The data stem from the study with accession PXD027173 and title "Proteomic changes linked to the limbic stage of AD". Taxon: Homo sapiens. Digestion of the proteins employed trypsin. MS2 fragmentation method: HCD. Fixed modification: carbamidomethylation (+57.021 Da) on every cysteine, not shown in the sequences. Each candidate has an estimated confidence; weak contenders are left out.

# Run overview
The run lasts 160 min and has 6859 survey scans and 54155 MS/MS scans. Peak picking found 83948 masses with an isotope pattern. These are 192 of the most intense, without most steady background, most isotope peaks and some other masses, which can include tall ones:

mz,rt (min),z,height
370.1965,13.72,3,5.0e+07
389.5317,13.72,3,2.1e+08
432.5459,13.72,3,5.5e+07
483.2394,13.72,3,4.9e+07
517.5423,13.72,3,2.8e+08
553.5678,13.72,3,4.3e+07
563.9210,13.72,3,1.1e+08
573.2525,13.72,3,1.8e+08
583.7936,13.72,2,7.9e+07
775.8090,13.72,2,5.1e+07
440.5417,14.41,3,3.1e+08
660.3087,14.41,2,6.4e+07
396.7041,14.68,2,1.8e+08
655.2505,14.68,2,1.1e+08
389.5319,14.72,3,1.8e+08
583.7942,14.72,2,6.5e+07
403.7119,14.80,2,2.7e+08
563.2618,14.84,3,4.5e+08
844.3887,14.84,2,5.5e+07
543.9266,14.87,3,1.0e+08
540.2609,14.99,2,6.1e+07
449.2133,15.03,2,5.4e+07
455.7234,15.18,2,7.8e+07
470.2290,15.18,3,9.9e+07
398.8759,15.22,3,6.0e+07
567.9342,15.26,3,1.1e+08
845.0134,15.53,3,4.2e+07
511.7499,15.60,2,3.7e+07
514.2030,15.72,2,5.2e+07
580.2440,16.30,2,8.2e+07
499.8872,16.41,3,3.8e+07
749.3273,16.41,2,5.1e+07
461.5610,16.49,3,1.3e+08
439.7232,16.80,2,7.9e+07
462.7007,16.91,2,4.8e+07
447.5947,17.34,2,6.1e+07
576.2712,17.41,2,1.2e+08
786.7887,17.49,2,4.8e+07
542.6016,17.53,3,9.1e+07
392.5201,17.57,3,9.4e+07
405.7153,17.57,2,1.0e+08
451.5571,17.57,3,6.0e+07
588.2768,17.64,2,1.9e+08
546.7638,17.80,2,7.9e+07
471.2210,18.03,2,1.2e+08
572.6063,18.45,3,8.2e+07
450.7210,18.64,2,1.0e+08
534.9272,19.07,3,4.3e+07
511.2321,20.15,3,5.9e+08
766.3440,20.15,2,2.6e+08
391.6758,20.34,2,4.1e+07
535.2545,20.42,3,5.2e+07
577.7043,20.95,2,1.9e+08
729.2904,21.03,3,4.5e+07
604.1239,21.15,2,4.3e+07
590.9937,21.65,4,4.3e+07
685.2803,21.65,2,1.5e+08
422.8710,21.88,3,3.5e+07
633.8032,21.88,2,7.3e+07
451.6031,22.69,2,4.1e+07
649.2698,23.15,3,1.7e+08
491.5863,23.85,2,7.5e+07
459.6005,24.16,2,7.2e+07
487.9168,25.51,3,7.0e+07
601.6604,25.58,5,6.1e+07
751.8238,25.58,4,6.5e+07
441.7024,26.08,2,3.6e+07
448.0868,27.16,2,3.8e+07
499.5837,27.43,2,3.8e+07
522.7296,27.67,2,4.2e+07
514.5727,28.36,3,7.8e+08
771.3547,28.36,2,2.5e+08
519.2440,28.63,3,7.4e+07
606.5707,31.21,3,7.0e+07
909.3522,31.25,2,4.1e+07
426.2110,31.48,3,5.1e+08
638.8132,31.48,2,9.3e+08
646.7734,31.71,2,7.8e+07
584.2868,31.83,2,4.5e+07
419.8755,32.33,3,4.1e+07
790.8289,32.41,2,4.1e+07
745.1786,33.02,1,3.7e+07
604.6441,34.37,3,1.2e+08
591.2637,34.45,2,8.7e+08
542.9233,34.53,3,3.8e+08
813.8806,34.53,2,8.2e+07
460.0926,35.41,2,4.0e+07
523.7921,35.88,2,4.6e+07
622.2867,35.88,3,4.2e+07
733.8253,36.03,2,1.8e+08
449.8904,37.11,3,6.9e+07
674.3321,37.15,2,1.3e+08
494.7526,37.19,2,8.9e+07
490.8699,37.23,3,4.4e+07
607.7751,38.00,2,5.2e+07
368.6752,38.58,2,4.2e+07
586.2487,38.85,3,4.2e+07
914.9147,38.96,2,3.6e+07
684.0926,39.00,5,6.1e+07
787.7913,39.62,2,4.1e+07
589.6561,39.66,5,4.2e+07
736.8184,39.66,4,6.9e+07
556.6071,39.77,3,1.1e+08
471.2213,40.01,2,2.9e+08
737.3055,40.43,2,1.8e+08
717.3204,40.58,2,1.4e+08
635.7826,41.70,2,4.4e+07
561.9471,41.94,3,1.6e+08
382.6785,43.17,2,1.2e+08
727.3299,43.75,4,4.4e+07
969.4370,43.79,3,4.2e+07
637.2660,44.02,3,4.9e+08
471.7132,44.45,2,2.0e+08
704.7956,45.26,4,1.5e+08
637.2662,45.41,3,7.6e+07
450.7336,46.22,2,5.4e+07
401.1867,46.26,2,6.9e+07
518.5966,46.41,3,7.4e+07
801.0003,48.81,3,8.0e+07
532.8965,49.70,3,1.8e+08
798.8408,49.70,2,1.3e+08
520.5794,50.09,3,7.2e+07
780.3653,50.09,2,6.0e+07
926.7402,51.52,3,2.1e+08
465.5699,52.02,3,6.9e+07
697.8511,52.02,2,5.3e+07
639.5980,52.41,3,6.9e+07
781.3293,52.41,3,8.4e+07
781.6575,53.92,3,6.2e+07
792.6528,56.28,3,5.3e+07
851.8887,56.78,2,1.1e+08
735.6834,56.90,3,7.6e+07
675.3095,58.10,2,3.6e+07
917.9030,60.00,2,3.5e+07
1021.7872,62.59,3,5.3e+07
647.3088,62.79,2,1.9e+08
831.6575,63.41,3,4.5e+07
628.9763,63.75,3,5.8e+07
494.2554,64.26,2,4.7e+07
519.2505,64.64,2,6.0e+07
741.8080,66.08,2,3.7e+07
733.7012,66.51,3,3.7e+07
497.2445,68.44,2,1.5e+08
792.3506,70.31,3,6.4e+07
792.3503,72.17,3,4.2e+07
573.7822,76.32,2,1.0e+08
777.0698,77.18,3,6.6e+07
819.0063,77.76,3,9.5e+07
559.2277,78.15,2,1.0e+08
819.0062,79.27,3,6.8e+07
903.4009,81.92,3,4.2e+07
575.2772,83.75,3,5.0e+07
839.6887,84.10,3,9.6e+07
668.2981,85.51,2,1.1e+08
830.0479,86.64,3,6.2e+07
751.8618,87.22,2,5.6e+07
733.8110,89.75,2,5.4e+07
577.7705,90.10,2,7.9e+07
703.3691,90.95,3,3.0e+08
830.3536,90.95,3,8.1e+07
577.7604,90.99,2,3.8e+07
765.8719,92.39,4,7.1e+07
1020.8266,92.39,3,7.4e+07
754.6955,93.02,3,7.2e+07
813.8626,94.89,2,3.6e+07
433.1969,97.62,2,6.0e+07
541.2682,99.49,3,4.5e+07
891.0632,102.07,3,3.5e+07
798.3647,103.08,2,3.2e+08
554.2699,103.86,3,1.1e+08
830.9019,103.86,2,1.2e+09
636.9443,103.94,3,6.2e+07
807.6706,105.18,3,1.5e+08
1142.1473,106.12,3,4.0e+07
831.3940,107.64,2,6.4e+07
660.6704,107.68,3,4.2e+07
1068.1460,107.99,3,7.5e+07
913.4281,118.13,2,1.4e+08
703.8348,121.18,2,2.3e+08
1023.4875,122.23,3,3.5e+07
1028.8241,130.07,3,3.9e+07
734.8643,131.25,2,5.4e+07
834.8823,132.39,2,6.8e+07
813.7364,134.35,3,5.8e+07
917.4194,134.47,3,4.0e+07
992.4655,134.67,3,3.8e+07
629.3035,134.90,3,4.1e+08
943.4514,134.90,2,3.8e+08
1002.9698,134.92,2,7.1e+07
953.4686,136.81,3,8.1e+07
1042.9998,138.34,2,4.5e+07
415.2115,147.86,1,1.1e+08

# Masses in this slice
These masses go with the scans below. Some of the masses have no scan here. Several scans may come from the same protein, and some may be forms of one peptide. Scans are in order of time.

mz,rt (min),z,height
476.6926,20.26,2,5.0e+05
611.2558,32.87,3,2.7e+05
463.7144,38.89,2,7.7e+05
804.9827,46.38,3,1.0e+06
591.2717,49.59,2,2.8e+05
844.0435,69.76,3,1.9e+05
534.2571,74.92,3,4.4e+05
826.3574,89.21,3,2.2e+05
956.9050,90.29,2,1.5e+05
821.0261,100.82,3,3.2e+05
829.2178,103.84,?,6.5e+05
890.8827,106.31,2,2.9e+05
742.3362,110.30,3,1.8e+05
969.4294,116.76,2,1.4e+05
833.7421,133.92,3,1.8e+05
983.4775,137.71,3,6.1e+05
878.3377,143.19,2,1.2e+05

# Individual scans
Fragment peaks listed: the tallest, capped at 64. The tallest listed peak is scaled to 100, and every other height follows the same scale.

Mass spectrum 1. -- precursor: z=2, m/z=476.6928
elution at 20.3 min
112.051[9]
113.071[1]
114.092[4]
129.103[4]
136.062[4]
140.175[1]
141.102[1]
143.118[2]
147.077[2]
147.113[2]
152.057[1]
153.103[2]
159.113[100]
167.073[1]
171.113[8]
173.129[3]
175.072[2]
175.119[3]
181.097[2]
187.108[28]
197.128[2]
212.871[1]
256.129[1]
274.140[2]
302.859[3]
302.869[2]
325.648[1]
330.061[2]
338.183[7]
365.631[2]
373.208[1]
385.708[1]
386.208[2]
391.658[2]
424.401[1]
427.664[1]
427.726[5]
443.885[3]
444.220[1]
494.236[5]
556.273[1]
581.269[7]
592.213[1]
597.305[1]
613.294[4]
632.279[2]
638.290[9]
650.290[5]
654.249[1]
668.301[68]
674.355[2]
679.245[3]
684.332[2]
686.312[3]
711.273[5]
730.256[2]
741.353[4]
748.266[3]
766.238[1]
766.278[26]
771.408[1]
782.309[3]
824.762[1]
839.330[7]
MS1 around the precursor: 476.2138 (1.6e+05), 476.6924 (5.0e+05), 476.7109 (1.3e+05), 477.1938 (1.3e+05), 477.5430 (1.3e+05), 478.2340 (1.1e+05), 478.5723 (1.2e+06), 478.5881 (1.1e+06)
Rank 1: SVSSS[Phospho]SYR
How sure: low, 55%
Competing matches: SVSSSS[Phospho]YR - low, 40%
Too few site-determining ions to place the modification firmly.
From: Vimentin (VIM, P08670)
Annotated peaks for the leading candidate: {"147.08": "int SS-28", "159.11": "a2", "175.07": "int SS", "175.12": "y1", "187.11": "b2", "256.13": "b3-18", "274.14": "b3", "338.18": "y2", "494.24": "y4-98", "581.27": "y5-98", "592.21": "y4", "668.30": "y6-98", "679.25": "y5", "748.27": "y6-18", "766.28": "y6"}

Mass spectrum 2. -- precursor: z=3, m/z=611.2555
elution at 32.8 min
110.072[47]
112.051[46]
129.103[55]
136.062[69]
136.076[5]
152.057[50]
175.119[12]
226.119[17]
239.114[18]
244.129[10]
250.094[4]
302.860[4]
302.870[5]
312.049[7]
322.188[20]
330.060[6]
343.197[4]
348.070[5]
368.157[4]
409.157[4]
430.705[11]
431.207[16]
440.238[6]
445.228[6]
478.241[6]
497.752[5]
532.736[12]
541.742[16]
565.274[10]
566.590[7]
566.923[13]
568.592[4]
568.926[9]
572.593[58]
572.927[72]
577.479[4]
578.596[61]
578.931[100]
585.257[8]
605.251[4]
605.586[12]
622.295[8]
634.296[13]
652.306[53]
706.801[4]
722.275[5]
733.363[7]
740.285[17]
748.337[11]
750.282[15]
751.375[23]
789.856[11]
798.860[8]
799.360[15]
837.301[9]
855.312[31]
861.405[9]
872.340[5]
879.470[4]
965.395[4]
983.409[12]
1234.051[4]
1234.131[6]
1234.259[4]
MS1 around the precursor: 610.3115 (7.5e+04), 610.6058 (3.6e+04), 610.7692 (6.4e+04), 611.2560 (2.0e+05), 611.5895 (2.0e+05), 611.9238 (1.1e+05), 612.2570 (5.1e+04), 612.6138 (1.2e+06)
Rank 1: HTENEEDKVSSSS[Phospho]FR
How sure: low, 60%
Competing matches: HTENEEDKVSSS[Phospho]SFR - very low, 30%; HTENEEDKVSS[Phospho]SSFR - very low, 5%
Too few site-determining ions to place the modification firmly.
From: Bifunctional coenzyme A synthase (COASY, Q13057)
Annotated peaks for the leading candidate: {"110.07": "H immonium", "175.12": "y1", "239.11": "b2", "322.19": "y2", "343.20": "int DKV", "368.16": "b3", "440.24": "y8-98(2+)", "478.24": "y4-98", "497.75": "y9-98(2+)", "532.74": "b9-18(2+)", "541.74": "b9(2+)", "565.27": "y5-98", "578.60": "precursor-98(3+)", "578.93": "precursor-98(3+) M+1", "585.26": "b10(2+)", "605.25": "precursor-18(3+)", "605.59": "precursor-17(3+)", "652.31": "y6-98", "706.80": "b13-98(2+)", "722.28": "b6-18", "740.29": "b6", "748.34": "y13-98(2+)", "750.28": "y6", "751.38": "y7-98", "798.86": "y14-98(2+)", "799.36": "y14-98(2+) M+1", "837.30": "b7-18", "855.31": "b7", "879.47": "y8-98", "965.40": "b8-18", "983.41": "b8"}

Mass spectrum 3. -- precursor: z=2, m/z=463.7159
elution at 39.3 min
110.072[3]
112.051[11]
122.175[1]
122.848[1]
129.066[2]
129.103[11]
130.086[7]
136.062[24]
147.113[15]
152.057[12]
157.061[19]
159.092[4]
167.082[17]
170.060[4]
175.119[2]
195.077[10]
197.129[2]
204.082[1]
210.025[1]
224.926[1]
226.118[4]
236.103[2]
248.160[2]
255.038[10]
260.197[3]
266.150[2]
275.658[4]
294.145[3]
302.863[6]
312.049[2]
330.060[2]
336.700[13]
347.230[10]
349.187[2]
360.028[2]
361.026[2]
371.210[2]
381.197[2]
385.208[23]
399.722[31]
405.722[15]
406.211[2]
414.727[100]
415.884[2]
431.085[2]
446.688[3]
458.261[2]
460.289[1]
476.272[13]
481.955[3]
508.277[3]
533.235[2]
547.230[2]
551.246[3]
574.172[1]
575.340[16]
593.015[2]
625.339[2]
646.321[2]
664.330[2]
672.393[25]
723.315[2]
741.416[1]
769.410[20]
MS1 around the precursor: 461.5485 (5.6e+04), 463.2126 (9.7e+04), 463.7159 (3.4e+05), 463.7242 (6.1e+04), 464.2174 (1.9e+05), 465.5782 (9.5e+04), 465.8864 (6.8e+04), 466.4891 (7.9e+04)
Rank 1: SS[Phospho]PVESLK
How sure: fairly high, 90%
Competing matches: S[Phospho]SPVESLK - very low, 5%
Too few site-determining ions to place the modification firmly.
From: Eukaryotic translation initiation factor 4E transporter (EIF4ENIF1, Q9NRA8)
Annotated peaks for the leading candidate: {"129.10": "y1-18", "130.09": "y1-17", "147.11": "y1", "157.06": "b2-98", "197.13": "int PV", "255.04": "b2", "260.20": "y2", "336.70": "y6(2+)", "347.23": "y3", "371.21": "y7-98(2+)", "414.73": "precursor-98(2+)", "458.26": "y4-18", "476.27": "y4", "575.34": "y5", "672.39": "y6", "741.42": "y7-98"}

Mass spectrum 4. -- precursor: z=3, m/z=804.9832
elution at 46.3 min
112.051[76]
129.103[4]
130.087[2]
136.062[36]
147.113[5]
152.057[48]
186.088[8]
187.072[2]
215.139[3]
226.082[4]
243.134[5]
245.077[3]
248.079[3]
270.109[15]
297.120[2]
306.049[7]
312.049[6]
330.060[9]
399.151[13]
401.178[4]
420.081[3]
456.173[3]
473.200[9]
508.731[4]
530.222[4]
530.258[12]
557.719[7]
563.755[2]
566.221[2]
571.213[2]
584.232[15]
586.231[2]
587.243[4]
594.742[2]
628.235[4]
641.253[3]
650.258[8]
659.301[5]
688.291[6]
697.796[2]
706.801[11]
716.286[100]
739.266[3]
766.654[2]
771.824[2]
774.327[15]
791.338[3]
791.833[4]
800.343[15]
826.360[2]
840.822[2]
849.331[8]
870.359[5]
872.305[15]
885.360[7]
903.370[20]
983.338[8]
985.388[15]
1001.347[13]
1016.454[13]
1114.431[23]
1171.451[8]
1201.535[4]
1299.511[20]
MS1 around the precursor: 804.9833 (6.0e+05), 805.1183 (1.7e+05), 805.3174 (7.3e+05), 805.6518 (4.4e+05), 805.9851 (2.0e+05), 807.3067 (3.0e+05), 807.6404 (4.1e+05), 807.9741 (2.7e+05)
Rank 1: REDEGEPGDEGQLEDEGS[Phospho]QEK
How sure: high, 99%
From: Transcription elongation factor A protein-like 3 (TCEAL3, Q969E4)
Annotated peaks: {"129.10": "y1-18", "130.09": "y1-17", "147.11": "y1", "186.09": "int GQ", "187.07": "int EG", "215.14": "int LE-28", "243.13": "int LE", "245.08": "int ED", "270.11": "int PGD", "399.15": "int EPGD", "401.18": "b3", "456.17": "int PGDEG", "508.73": "y9-98(2+)", "530.22": "b4", "530.26": "y5-98", "557.72": "b10(2+)", "571.21": "y4", "584.23": "int PGDEGQ", "586.23": "b11(2+)", "587.24": "b5", "628.24": "y5", "641.25": "b12-18(2+)", "650.26": "b12(2+)", "659.30": "y6-98", "688.29": "a6", "697.80": "b13-18(2+)", "706.80": "b13(2+)", "716.29": "b6", "739.27": "y6-18", "774.33": "y7-98", "800.34": "y15-98(2+)", "840.82": "y15-17(2+)", "849.33": "y15(2+)", "870.36": "b8", "872.31": "y7", "903.37": "y8-98", "983.34": "y8-18", "985.39": "b9", "1001.35": "y8", "1016.45": "y9-98", "1114.43": "b10", "1171.45": "b11", "1201.54": "y11-98", "1299.51": "b12"}

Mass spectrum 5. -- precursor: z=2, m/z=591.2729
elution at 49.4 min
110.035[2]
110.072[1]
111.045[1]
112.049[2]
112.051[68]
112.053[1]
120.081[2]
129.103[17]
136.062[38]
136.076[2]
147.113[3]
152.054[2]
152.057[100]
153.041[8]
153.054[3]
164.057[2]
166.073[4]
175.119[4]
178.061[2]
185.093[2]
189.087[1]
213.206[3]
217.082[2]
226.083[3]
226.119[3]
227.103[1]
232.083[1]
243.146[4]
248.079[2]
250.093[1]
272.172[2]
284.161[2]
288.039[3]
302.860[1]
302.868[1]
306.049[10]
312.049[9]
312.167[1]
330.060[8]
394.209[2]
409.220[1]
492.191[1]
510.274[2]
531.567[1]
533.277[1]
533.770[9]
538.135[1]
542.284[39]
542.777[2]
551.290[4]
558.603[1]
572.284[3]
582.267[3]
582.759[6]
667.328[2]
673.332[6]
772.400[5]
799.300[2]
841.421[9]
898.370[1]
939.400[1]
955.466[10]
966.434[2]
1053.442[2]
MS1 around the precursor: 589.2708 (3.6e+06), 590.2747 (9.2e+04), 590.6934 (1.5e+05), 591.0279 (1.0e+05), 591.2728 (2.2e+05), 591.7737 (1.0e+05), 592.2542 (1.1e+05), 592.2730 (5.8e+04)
Rank 1: KNS[Phospho]VTYSFR
How sure: high, 99%
From: Isoform 3 of IQ motif and SEC7 domain-containing protein 1 (IQSEC1, Q6DN90-3) (or a close relative)
Annotated peaks: {"120.08": "F immonium", "136.08": "Y immonium", "175.12": "y1", "226.12": "b2-17", "243.15": "b2", "312.17": "b3-98", "409.22": "y3", "492.19": "b4-17", "542.28": "precursor-98(2+)", "572.28": "y4", "582.27": "precursor-18(2+)", "582.76": "precursor-17(2+)", "673.33": "y5", "772.40": "y6", "841.42": "y7-98", "939.40": "y7", "955.47": "y8-98", "1053.44": "y8"}

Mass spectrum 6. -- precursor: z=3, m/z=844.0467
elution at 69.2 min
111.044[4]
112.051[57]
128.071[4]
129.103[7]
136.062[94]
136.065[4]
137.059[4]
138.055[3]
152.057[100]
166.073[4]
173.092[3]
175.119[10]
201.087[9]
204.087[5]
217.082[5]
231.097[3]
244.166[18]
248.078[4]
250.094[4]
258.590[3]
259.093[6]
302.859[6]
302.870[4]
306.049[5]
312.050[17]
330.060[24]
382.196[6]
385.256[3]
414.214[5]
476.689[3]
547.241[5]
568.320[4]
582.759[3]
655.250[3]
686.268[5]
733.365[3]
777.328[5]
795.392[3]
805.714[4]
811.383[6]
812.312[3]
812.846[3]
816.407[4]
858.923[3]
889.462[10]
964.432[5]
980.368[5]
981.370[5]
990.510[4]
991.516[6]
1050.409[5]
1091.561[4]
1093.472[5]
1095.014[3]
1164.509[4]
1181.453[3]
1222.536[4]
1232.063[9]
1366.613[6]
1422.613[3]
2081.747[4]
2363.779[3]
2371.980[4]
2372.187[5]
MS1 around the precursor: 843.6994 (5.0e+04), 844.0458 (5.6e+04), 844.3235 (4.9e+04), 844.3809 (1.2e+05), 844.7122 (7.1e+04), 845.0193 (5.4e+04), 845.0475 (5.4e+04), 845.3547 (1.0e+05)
Rank 1: RFPSTGSCAEAGGGSNSLQNS[Phospho]PIR
How sure: fairly high, 90%
From: FERM domain-containing protein 4A (FRMD4A, Q9P2Q2)
Annotated peaks: {"175.12": "y1", "385.26": "y3", "547.24": "b10(2+)", "568.32": "y5-98", "582.76": "b11(2+)", "733.37": "b7", "777.33": "y6-17", "811.38": "precursor-98(3+)", "964.43": "b9", "1093.47": "b10", "1164.51": "b11", "1366.61": "y13", "1422.61": "b15"}

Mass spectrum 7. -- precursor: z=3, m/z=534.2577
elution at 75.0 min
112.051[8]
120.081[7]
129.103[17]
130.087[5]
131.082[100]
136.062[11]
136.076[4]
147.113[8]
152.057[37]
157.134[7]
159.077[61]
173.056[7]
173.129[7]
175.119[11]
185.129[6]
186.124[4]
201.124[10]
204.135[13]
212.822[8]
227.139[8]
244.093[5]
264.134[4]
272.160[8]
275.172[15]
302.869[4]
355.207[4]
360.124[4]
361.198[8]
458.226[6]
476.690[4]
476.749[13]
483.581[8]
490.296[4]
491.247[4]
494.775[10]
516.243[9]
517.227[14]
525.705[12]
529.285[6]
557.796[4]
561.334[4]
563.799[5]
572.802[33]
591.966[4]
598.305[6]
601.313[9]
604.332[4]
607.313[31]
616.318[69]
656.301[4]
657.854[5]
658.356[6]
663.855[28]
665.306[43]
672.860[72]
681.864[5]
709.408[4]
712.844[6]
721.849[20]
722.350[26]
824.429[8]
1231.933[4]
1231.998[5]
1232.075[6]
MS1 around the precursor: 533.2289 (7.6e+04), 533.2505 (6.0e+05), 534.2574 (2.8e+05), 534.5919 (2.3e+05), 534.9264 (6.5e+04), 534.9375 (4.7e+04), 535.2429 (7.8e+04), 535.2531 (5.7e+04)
Rank 1: SALSSS[Phospho]LRDLSEAGK
How sure: fairly high, 90%
Competing matches: SALSS[Phospho]SLRDLSEAGK - very low, 5%
Too few site-determining ions to place the modification firmly.
From: Isoform 3 of IQ motif and SEC7 domain-containing protein 1 (IQSEC1, Q6DN90-3) (or a close relative)
Annotated peaks for the leading candidate: {"129.10": "y1-18", "130.09": "y1-17", "131.08": "a2", "147.11": "y1", "157.13": "int AL-28", "159.08": "b2", "173.13": "int LS-28", "185.13": "int AL", "186.12": "y2-18", "201.12": "int LS", "204.14": "y2", "272.16": "b3", "275.17": "y3", "491.25": "y5", "494.78": "y9(2+)", "529.29": "y10-98(2+)", "572.80": "y11-98(2+)", "604.33": "y6", "616.32": "y12-98(2+)", "656.30": "y12-18(2+)", "665.31": "y12(2+)", "672.86": "y13-98(2+)", "712.84": "y13-18(2+)", "721.85": "y13(2+)", "722.35": "y13(2+) M+1"}

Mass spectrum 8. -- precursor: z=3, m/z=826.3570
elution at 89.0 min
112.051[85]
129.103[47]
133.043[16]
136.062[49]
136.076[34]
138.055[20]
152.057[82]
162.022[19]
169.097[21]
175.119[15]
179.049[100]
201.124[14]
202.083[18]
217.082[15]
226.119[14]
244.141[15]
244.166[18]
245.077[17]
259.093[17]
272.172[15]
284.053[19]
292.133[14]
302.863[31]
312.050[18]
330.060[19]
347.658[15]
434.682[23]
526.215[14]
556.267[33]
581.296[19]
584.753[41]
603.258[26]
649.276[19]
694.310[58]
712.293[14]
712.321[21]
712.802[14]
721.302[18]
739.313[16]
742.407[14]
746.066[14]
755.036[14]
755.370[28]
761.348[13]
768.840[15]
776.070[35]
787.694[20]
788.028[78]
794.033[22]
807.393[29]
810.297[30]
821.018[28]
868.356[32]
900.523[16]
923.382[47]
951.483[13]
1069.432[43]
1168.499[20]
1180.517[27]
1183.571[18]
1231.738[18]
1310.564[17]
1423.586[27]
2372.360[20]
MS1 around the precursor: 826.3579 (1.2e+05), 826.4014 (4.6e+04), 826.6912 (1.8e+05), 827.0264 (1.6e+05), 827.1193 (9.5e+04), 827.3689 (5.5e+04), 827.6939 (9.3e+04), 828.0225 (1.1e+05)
Rank 1: RSS[Phospho]AGSLESNVEGSIISS[Phospho]PHM[Oxidation]R
How sure: low, 45%
Competing matches: RSSAGS[Phospho]LESNVEGSIISS[Phospho]PHM[Oxidation]R - very low, 30%; RS[Phospho]SAGSLESNVEGSIISS[Phospho]PHM[Oxidation]R - very low, 10%
Too few site-determining ions to place the modification firmly.
From: Isoform 3 of IQ motif and SEC7 domain-containing protein 1 (IQSEC1, Q6DN90-3)
Annotated peaks for the leading candidate: {"175.12": "y1", "244.14": "b2", "434.68": "b8(2+)", "526.22": "b10-18(2+)", "556.27": "y4", "584.75": "b11(2+)", "649.28": "b12(2+)", "712.29": "b14-18(2+)", "712.32": "y6-98", "721.30": "b14(2+)", "739.31": "b7", "768.84": "b15-18(2+)", "810.30": "y6", "868.36": "b8", "923.38": "y7", "1069.43": "b10", "1168.50": "b11", "1180.52": "y10", "1423.59": "b14-18"}

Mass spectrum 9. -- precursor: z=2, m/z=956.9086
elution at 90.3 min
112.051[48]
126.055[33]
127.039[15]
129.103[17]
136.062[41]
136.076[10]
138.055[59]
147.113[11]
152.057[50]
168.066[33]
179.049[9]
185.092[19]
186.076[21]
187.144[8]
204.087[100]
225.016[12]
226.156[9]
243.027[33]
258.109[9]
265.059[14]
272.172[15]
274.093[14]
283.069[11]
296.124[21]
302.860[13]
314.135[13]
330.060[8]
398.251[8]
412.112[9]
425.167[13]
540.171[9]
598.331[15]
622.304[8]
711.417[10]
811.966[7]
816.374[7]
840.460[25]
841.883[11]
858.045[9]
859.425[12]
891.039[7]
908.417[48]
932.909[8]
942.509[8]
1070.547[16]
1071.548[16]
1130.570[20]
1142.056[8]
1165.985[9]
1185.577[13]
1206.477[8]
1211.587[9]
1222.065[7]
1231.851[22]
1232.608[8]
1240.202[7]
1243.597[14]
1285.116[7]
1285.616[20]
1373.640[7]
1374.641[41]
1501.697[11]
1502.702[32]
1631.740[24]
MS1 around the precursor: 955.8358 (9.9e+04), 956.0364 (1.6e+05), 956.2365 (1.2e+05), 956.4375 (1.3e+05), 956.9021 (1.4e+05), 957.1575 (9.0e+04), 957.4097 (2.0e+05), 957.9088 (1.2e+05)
Rank 1: RQLAELETEDGMQES[Phospho]P
How sure: high, 99%
From: Myotubularin-related protein 9 (MTMR9, Q96QG7)
Annotated peaks: {"185.09": "y2-98", "265.06": "y2-18", "283.07": "y2", "314.14": "y3-98", "398.25": "b3", "412.11": "y3", "540.17": "y4", "598.33": "b5", "711.42": "b6", "840.46": "b7", "1070.55": "b9", "1071.55": "b9 M+1", "1185.58": "b10", "1373.64": "b12", "1501.70": "b13"}

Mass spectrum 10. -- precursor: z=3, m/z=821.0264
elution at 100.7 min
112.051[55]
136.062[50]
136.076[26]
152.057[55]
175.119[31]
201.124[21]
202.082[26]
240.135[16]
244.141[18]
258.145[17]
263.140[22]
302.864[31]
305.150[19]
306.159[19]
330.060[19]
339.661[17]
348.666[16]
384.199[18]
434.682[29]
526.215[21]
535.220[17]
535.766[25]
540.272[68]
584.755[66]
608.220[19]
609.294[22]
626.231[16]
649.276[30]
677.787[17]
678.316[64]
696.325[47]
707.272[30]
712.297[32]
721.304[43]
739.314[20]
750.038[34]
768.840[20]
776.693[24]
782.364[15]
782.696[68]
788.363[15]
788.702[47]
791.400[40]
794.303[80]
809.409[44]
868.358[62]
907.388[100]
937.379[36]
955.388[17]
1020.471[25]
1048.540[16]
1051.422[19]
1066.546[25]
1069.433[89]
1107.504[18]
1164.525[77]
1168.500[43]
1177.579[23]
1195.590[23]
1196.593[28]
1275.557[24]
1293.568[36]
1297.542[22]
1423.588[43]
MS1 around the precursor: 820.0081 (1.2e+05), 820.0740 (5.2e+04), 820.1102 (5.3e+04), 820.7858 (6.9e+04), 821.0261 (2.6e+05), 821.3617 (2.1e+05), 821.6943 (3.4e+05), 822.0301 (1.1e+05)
Rank 1: RSS[Phospho]AGSLESNVEGSIISS[Phospho]PHMR
How sure: medium, 75%
Competing matches: RS[Phospho]SAGSLESNVEGSIISS[Phospho]PHMR - very low, 20%
Too few site-determining ions to place the modification firmly.
From: Isoform 3 of IQ motif and SEC7 domain-containing protein 1 (IQSEC1, Q6DN90-3)
Annotated peaks for the leading candidate: {"175.12": "y1", "201.12": "int SL", "202.08": "int SN", "240.14": "int GSL-18", "244.14": "b2", "258.15": "int GSL", "305.15": "y5-98(2+)", "306.16": "y2", "348.67": "y6-98(2+)", "384.20": "b4-98", "434.68": "b8(2+)", "526.22": "b10-18(2+)", "535.22": "b10(2+)", "535.77": "b11-98(2+)", "540.27": "y4", "584.76": "b11(2+)", "608.22": "b6-18", "609.29": "y5-98", "626.23": "b6", "649.28": "b12(2+)", "677.79": "b13(2+)", "696.33": "y6-98", "707.27": "y5", "712.30": "b14-18(2+)", "721.30": "b14(2+)", "739.31": "b7", "768.84": "b15-18(2+)", "788.36": "precursor-98(3+)", "794.30": "y6", "809.41": "y7-98", "868.36": "b8", "907.39": "y7", "937.38": "b9-18", "955.39": "b9", "1020.47": "y8", "1051.42": "b10-18", "1066.55": "y10-98", "1069.43": "b10", "1107.50": "y9", "1164.53": "y10", "1168.50": "b11", "1195.59": "y11-98", "1196.59": "y11-98 M+1", "1275.56": "y11-18", "1293.57": "y11", "1297.54": "b12", "1423.59": "b14-18"}

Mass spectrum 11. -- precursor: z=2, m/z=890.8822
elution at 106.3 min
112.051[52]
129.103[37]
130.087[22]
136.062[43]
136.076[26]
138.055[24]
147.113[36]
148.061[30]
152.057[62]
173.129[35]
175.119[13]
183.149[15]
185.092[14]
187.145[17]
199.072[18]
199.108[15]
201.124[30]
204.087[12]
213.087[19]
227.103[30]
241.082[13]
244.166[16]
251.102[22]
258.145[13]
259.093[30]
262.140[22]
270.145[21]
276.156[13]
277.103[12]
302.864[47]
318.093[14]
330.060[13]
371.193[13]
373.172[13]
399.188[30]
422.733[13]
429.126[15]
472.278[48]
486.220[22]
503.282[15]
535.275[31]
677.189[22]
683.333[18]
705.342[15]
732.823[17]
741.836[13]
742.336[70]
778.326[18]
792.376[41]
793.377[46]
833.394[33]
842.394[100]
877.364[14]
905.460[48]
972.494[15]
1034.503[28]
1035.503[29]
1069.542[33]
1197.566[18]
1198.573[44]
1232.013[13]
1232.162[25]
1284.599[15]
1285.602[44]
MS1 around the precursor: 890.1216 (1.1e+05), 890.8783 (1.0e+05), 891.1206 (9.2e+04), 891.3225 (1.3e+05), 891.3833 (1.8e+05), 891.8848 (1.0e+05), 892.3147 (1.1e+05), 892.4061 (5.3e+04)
Rank 1: SLS[Phospho]ESYELSSDLQDK
How sure: fairly high, 95%
From: Isoform 3 of IQ motif and SEC7 domain-containing protein 1 (IQSEC1, Q6DN90-3) (or a close relative)
Annotated peaks: {"129.10": "y1-18", "130.09": "y1-17", "136.08": "Y immonium", "147.11": "y1", "173.13": "a2", "201.12": "b2", "262.14": "y2", "270.15": "b3-98", "373.17": "y3-17", "399.19": "b4-98", "486.22": "b5-98", "503.28": "y4", "705.34": "y6", "741.84": "y13-98(2+)", "778.33": "b7-98", "792.38": "y7", "905.46": "y8", "1034.50": "y9", "1035.50": "y9 M+1", "1197.57": "y10", "1284.60": "y11"}

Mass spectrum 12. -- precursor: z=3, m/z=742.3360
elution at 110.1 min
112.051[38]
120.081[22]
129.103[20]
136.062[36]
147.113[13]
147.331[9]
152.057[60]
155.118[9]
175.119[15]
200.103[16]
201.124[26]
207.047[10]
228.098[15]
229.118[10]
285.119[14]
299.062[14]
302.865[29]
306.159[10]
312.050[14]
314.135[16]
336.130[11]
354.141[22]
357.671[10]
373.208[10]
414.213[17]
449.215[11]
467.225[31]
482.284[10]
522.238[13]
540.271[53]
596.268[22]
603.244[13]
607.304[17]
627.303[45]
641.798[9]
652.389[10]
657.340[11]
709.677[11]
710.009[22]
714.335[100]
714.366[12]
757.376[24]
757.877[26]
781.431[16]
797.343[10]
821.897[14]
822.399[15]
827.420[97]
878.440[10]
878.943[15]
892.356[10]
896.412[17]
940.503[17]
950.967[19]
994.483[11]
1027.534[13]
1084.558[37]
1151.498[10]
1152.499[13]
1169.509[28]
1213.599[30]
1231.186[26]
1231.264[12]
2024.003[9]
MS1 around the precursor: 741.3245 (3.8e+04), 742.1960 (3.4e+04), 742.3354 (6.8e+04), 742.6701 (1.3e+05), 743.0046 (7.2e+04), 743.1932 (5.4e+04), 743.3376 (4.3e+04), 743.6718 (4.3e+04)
Rank 1: SS[Phospho]AGSLESNVEGSIISSPHMR
How sure: low, 55%
Competing matches: S[Phospho]SAGSLESNVEGSIISSPHMR - low, 40%
Too few site-determining ions to place the modification firmly.
From: Isoform 3 of IQ motif and SEC7 domain-containing protein 1 (IQSEC1, Q6DN90-3)
Annotated peaks for the leading candidate: {"175.12": "y1", "201.12": "int SL", "228.10": "b3-98", "229.12": "int VE", "285.12": "b4-98", "306.16": "y2", "357.67": "y6(2+)", "414.21": "y7(2+)", "540.27": "y4", "607.30": "y11(2+)", "627.30": "y5", "709.68": "precursor-98(3+)", "710.01": "precursor-98(3+) M+1", "714.34": "y6", "757.38": "y14(2+)", "757.88": "y14(2+) M+1", "821.90": "y15(2+)", "822.40": "y15(2+) M+1", "827.42": "y7", "878.44": "y16(2+)", "878.94": "y16(2+) M+1", "940.50": "y8", "1027.53": "y9", "1084.56": "y10", "1213.60": "y11"}

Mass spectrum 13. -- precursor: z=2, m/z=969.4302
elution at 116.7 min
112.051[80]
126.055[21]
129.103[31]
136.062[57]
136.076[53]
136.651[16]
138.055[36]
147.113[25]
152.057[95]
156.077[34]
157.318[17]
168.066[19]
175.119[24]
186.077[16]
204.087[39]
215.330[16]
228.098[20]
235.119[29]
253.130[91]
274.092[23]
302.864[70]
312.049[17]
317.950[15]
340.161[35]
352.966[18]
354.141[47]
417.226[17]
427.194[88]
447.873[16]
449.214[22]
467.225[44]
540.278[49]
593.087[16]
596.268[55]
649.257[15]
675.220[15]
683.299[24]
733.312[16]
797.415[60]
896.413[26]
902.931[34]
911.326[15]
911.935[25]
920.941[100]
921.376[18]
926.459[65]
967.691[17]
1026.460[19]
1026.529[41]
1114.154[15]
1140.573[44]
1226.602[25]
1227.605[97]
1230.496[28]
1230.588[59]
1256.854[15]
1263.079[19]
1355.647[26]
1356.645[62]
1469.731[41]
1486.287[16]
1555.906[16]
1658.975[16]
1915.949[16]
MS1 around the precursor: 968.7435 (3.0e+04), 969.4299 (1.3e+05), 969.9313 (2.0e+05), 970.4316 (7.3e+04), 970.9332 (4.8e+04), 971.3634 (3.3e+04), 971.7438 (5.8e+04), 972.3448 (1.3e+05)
Rank 1: S[Phospho]SAGSLESNVEGSIISSPH
How sure: low, 55%
Competing matches: SSAGS[Phospho]LESNVEGSIISSPH - very low, 30%; SS[Phospho]AGSLESNVEGSIISSPH - very low, 15%
Too few site-determining ions to place the modification firmly.
From: Isoform 3 of IQ motif and SEC7 domain-containing protein 1 (IQSEC1, Q6DN90-3)
Annotated peaks for the leading candidate: {"156.08": "y1", "228.10": "b3-98", "235.12": "y2-18", "253.13": "y2", "340.16": "y3", "427.19": "y4", "540.28": "y5", "797.42": "y8", "926.46": "y9", "1226.60": "y12", "1355.65": "y13"}

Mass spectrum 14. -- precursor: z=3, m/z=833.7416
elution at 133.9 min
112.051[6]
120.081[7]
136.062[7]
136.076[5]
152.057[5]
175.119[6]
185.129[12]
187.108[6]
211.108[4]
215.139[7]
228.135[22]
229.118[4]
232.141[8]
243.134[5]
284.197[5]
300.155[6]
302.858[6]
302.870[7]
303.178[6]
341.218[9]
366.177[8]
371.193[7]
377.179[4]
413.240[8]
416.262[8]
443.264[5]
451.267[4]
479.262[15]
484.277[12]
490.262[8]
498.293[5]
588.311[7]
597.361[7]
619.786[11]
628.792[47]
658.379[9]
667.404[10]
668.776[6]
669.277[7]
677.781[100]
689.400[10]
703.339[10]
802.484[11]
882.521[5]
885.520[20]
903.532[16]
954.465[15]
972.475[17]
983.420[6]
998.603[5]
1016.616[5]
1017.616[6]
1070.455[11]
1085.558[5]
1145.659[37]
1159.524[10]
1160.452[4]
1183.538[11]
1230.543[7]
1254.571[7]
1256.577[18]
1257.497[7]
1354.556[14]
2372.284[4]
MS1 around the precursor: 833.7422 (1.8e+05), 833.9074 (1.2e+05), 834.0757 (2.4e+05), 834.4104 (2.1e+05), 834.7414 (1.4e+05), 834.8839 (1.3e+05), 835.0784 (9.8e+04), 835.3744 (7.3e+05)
Rank 1: VEHLPLLTIEPPSDS[Phospho]SVDLSDR
How sure: low, 45%
Competing matches: VEHLPLLTIEPPSDSS[Phospho]VDLSDR - very low, 35%; VEHLPLLTIEPPS[Phospho]DSSVDLSDR - very low, 15%
Too few site-determining ions to place the modification firmly.
From: Isoform 3 of IQ motif and SEC7 domain-containing protein 1 (IQSEC1, Q6DN90-3) (or a close relative)
Annotated peaks for the leading candidate: {"175.12": "y1", "187.11": "int SV", "211.11": "b2-18", "215.14": "int LT", "229.12": "b2", "243.13": "int IE", "366.18": "b3", "377.18": "y3", "443.26": "b8-18(2+)", "451.27": "a4", "479.26": "b4", "490.26": "y4", "628.79": "y12-98(2+)", "667.40": "int PLLTIE", "668.78": "y12-18(2+)", "669.28": "y12-18(2+) M+1", "677.78": "y12(2+)", "689.40": "b6", "802.48": "b7", "885.52": "b8-18", "903.53": "b8", "998.60": "b9-18", "1016.62": "b9", "1017.62": "b9 M+1", "1145.66": "b10", "1159.52": "y11-98", "1160.45": "y10", "1256.58": "y12-98", "1257.50": "y11", "1354.56": "y12"}

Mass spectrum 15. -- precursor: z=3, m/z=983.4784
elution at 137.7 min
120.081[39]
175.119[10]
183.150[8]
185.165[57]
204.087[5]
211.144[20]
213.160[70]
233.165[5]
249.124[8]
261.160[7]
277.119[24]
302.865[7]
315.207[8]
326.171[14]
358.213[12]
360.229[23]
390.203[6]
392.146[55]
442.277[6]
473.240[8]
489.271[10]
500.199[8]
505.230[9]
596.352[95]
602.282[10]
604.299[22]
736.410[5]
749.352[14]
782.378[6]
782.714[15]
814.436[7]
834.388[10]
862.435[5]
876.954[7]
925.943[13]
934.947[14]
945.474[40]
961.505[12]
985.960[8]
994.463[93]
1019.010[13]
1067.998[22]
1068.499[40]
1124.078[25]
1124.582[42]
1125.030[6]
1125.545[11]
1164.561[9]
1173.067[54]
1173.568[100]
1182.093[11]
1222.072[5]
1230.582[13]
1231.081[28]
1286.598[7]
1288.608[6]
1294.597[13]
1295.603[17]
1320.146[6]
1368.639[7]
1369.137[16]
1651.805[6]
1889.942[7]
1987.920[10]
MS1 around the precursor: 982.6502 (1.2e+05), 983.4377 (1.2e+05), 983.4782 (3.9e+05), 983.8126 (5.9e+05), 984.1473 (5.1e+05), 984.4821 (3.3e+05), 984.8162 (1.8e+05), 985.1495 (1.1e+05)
Rank 1: VLFEDPLFPATDDSLYYKGT[Phospho]PGPAVR
How sure: fairly high, 90%
From: Calpain-5 (CAPN5, O15484)
Annotated peaks: {"120.08": "F immonium", "175.12": "y1", "183.15": "int PL-28", "185.17": "a2", "211.14": "int PL", "213.16": "b2", "233.17": "int LF-28", "249.12": "int FE-28", "261.16": "int LF", "277.12": "int FE", "326.17": "int DPL", "358.21": "int PLF", "360.23": "b3", "390.20": "int LFE", "392.15": "int FED", "442.28": "y4", "473.24": "int DPLF", "489.27": "b4", "500.20": "int PATDD", "505.23": "int LFED", "596.35": "y6", "604.30": "b5", "736.41": "y8-98", "814.44": "b7", "834.39": "y8", "945.47": "y18-98(2+)", "961.51": "b8", "994.46": "y18(2+)", "1019.01": "y19-98(2+)", "1068.00": "y19(2+)", "1068.50": "y19(2+) M+1", "1124.08": "y21-98(2+)", "1124.58": "y21-98(2+) M+1", "1125.55": "y10", "1164.56": "y21-17(2+)", "1173.07": "y21(2+)", "1173.57": "y21(2+) M+1", "1222.07": "y22-17(2+)", "1230.58": "y22(2+)", "1231.08": "y22(2+) M+1", "1286.60": "y23-17(2+)", "1288.61": "y11", "1368.64": "y24(2+)", "1369.14": "y24(2+) M+1", "1889.94": "y18-98", "1987.92": "y18"}

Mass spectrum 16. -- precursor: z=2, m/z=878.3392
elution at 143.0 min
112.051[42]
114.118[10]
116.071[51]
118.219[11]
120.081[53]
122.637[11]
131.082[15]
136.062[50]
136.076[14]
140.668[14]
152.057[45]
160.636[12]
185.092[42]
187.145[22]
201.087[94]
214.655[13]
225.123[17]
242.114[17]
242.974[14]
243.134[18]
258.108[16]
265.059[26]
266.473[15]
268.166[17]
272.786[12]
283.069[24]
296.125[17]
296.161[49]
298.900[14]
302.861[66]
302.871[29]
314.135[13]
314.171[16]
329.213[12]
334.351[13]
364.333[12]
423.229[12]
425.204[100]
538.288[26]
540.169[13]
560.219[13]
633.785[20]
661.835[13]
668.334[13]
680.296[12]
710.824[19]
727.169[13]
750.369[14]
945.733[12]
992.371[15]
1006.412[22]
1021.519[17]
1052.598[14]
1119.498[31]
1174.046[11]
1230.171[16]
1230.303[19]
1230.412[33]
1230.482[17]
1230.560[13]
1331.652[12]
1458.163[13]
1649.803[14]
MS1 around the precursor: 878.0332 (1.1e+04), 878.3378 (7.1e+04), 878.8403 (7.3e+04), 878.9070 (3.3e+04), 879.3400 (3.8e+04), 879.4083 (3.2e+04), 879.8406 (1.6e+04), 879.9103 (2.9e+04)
Rank 1: [Gln->pyro-Glu]-QLAELETEDGM[Oxidation]QES[Phospho]P
How sure: high, 99%
From: Myotubularin-related protein 9 (MTMR9, Q96QG7)
Annotated peaks: {"116.07": "y1", "185.09": "y2-98", "225.12": "b2", "265.06": "y2-18", "268.17": "a3", "283.07": "y2", "296.16": "b3", "314.14": "y3-98", "314.17": "int LAE", "425.20": "b4", "538.29": "b5", "540.17": "y4", "750.37": "b7-18"}

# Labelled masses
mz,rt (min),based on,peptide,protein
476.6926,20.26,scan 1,SVSSS[Phospho]SYR (site uncertain),VIM
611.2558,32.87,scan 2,HTENEEDKVSSSS[Phospho]FR (site uncertain),COASY
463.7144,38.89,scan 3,SS[Phospho]PVESLK (site uncertain),EIF4ENIF1
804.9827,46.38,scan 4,REDEGEPGDEGQLEDEGS[Phospho]QEK,TCEAL3
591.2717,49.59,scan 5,KNS[Phospho]VTYSFR,IQSEC1 (or a close relative)
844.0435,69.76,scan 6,RFPSTGSCAEAGGGSNSLQNS[Phospho]PIR,FRMD4A
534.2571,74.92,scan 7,SALSSS[Phospho]LRDLSEAGK (site uncertain),IQSEC1 (or a close relative)
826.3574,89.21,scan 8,RSS[Phospho]AGSLESNVEGSIISS[Phospho]PHM[Oxidation]R (site uncertain),IQSEC1
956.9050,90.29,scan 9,RQLAELETEDGMQES[Phospho]P,MTMR9
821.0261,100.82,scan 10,RSS[Phospho]AGSLESNVEGSIISS[Phospho]PHMR (site uncertain),IQSEC1
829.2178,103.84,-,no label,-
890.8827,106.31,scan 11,SLS[Phospho]ESYELSSDLQDK,IQSEC1 (or a close relative)
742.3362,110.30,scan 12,SS[Phospho]AGSLESNVEGSIISSPHMR (site uncertain),IQSEC1
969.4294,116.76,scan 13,S[Phospho]SAGSLESNVEGSIISSPH (site uncertain),IQSEC1
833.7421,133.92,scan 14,VEHLPLLTIEPPSDS[Phospho]SVDLSDR (site uncertain),IQSEC1 (or a close relative)
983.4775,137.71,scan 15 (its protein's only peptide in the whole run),VLFEDPLFPATDDSLYYKGT[Phospho]PGPAVR,CAPN5 (rests on one peptide)
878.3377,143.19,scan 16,[Gln->pyro-Glu]-QLAELETEDGM[Oxidation]QES[Phospho]P,MTMR9

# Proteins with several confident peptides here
- Scans 5, 7, 8, 10, 11, 12, 13 and 14: 7 peptides of Isoform 3 of IQ motif and SEC7 domain-containing protein 1 (IQSEC1, Q6DN90-3). These scans cover residues 91-105, 360-381, 781-789, 906-920 and 924-945 of its 1114 residues. 4 of the peptides could also come from a close relative.
- Scans 9 and 16: 2 peptides of Myotubularin-related protein 9 (MTMR9, Q96QG7). These scans cover residues 534-549 of its 549 residues.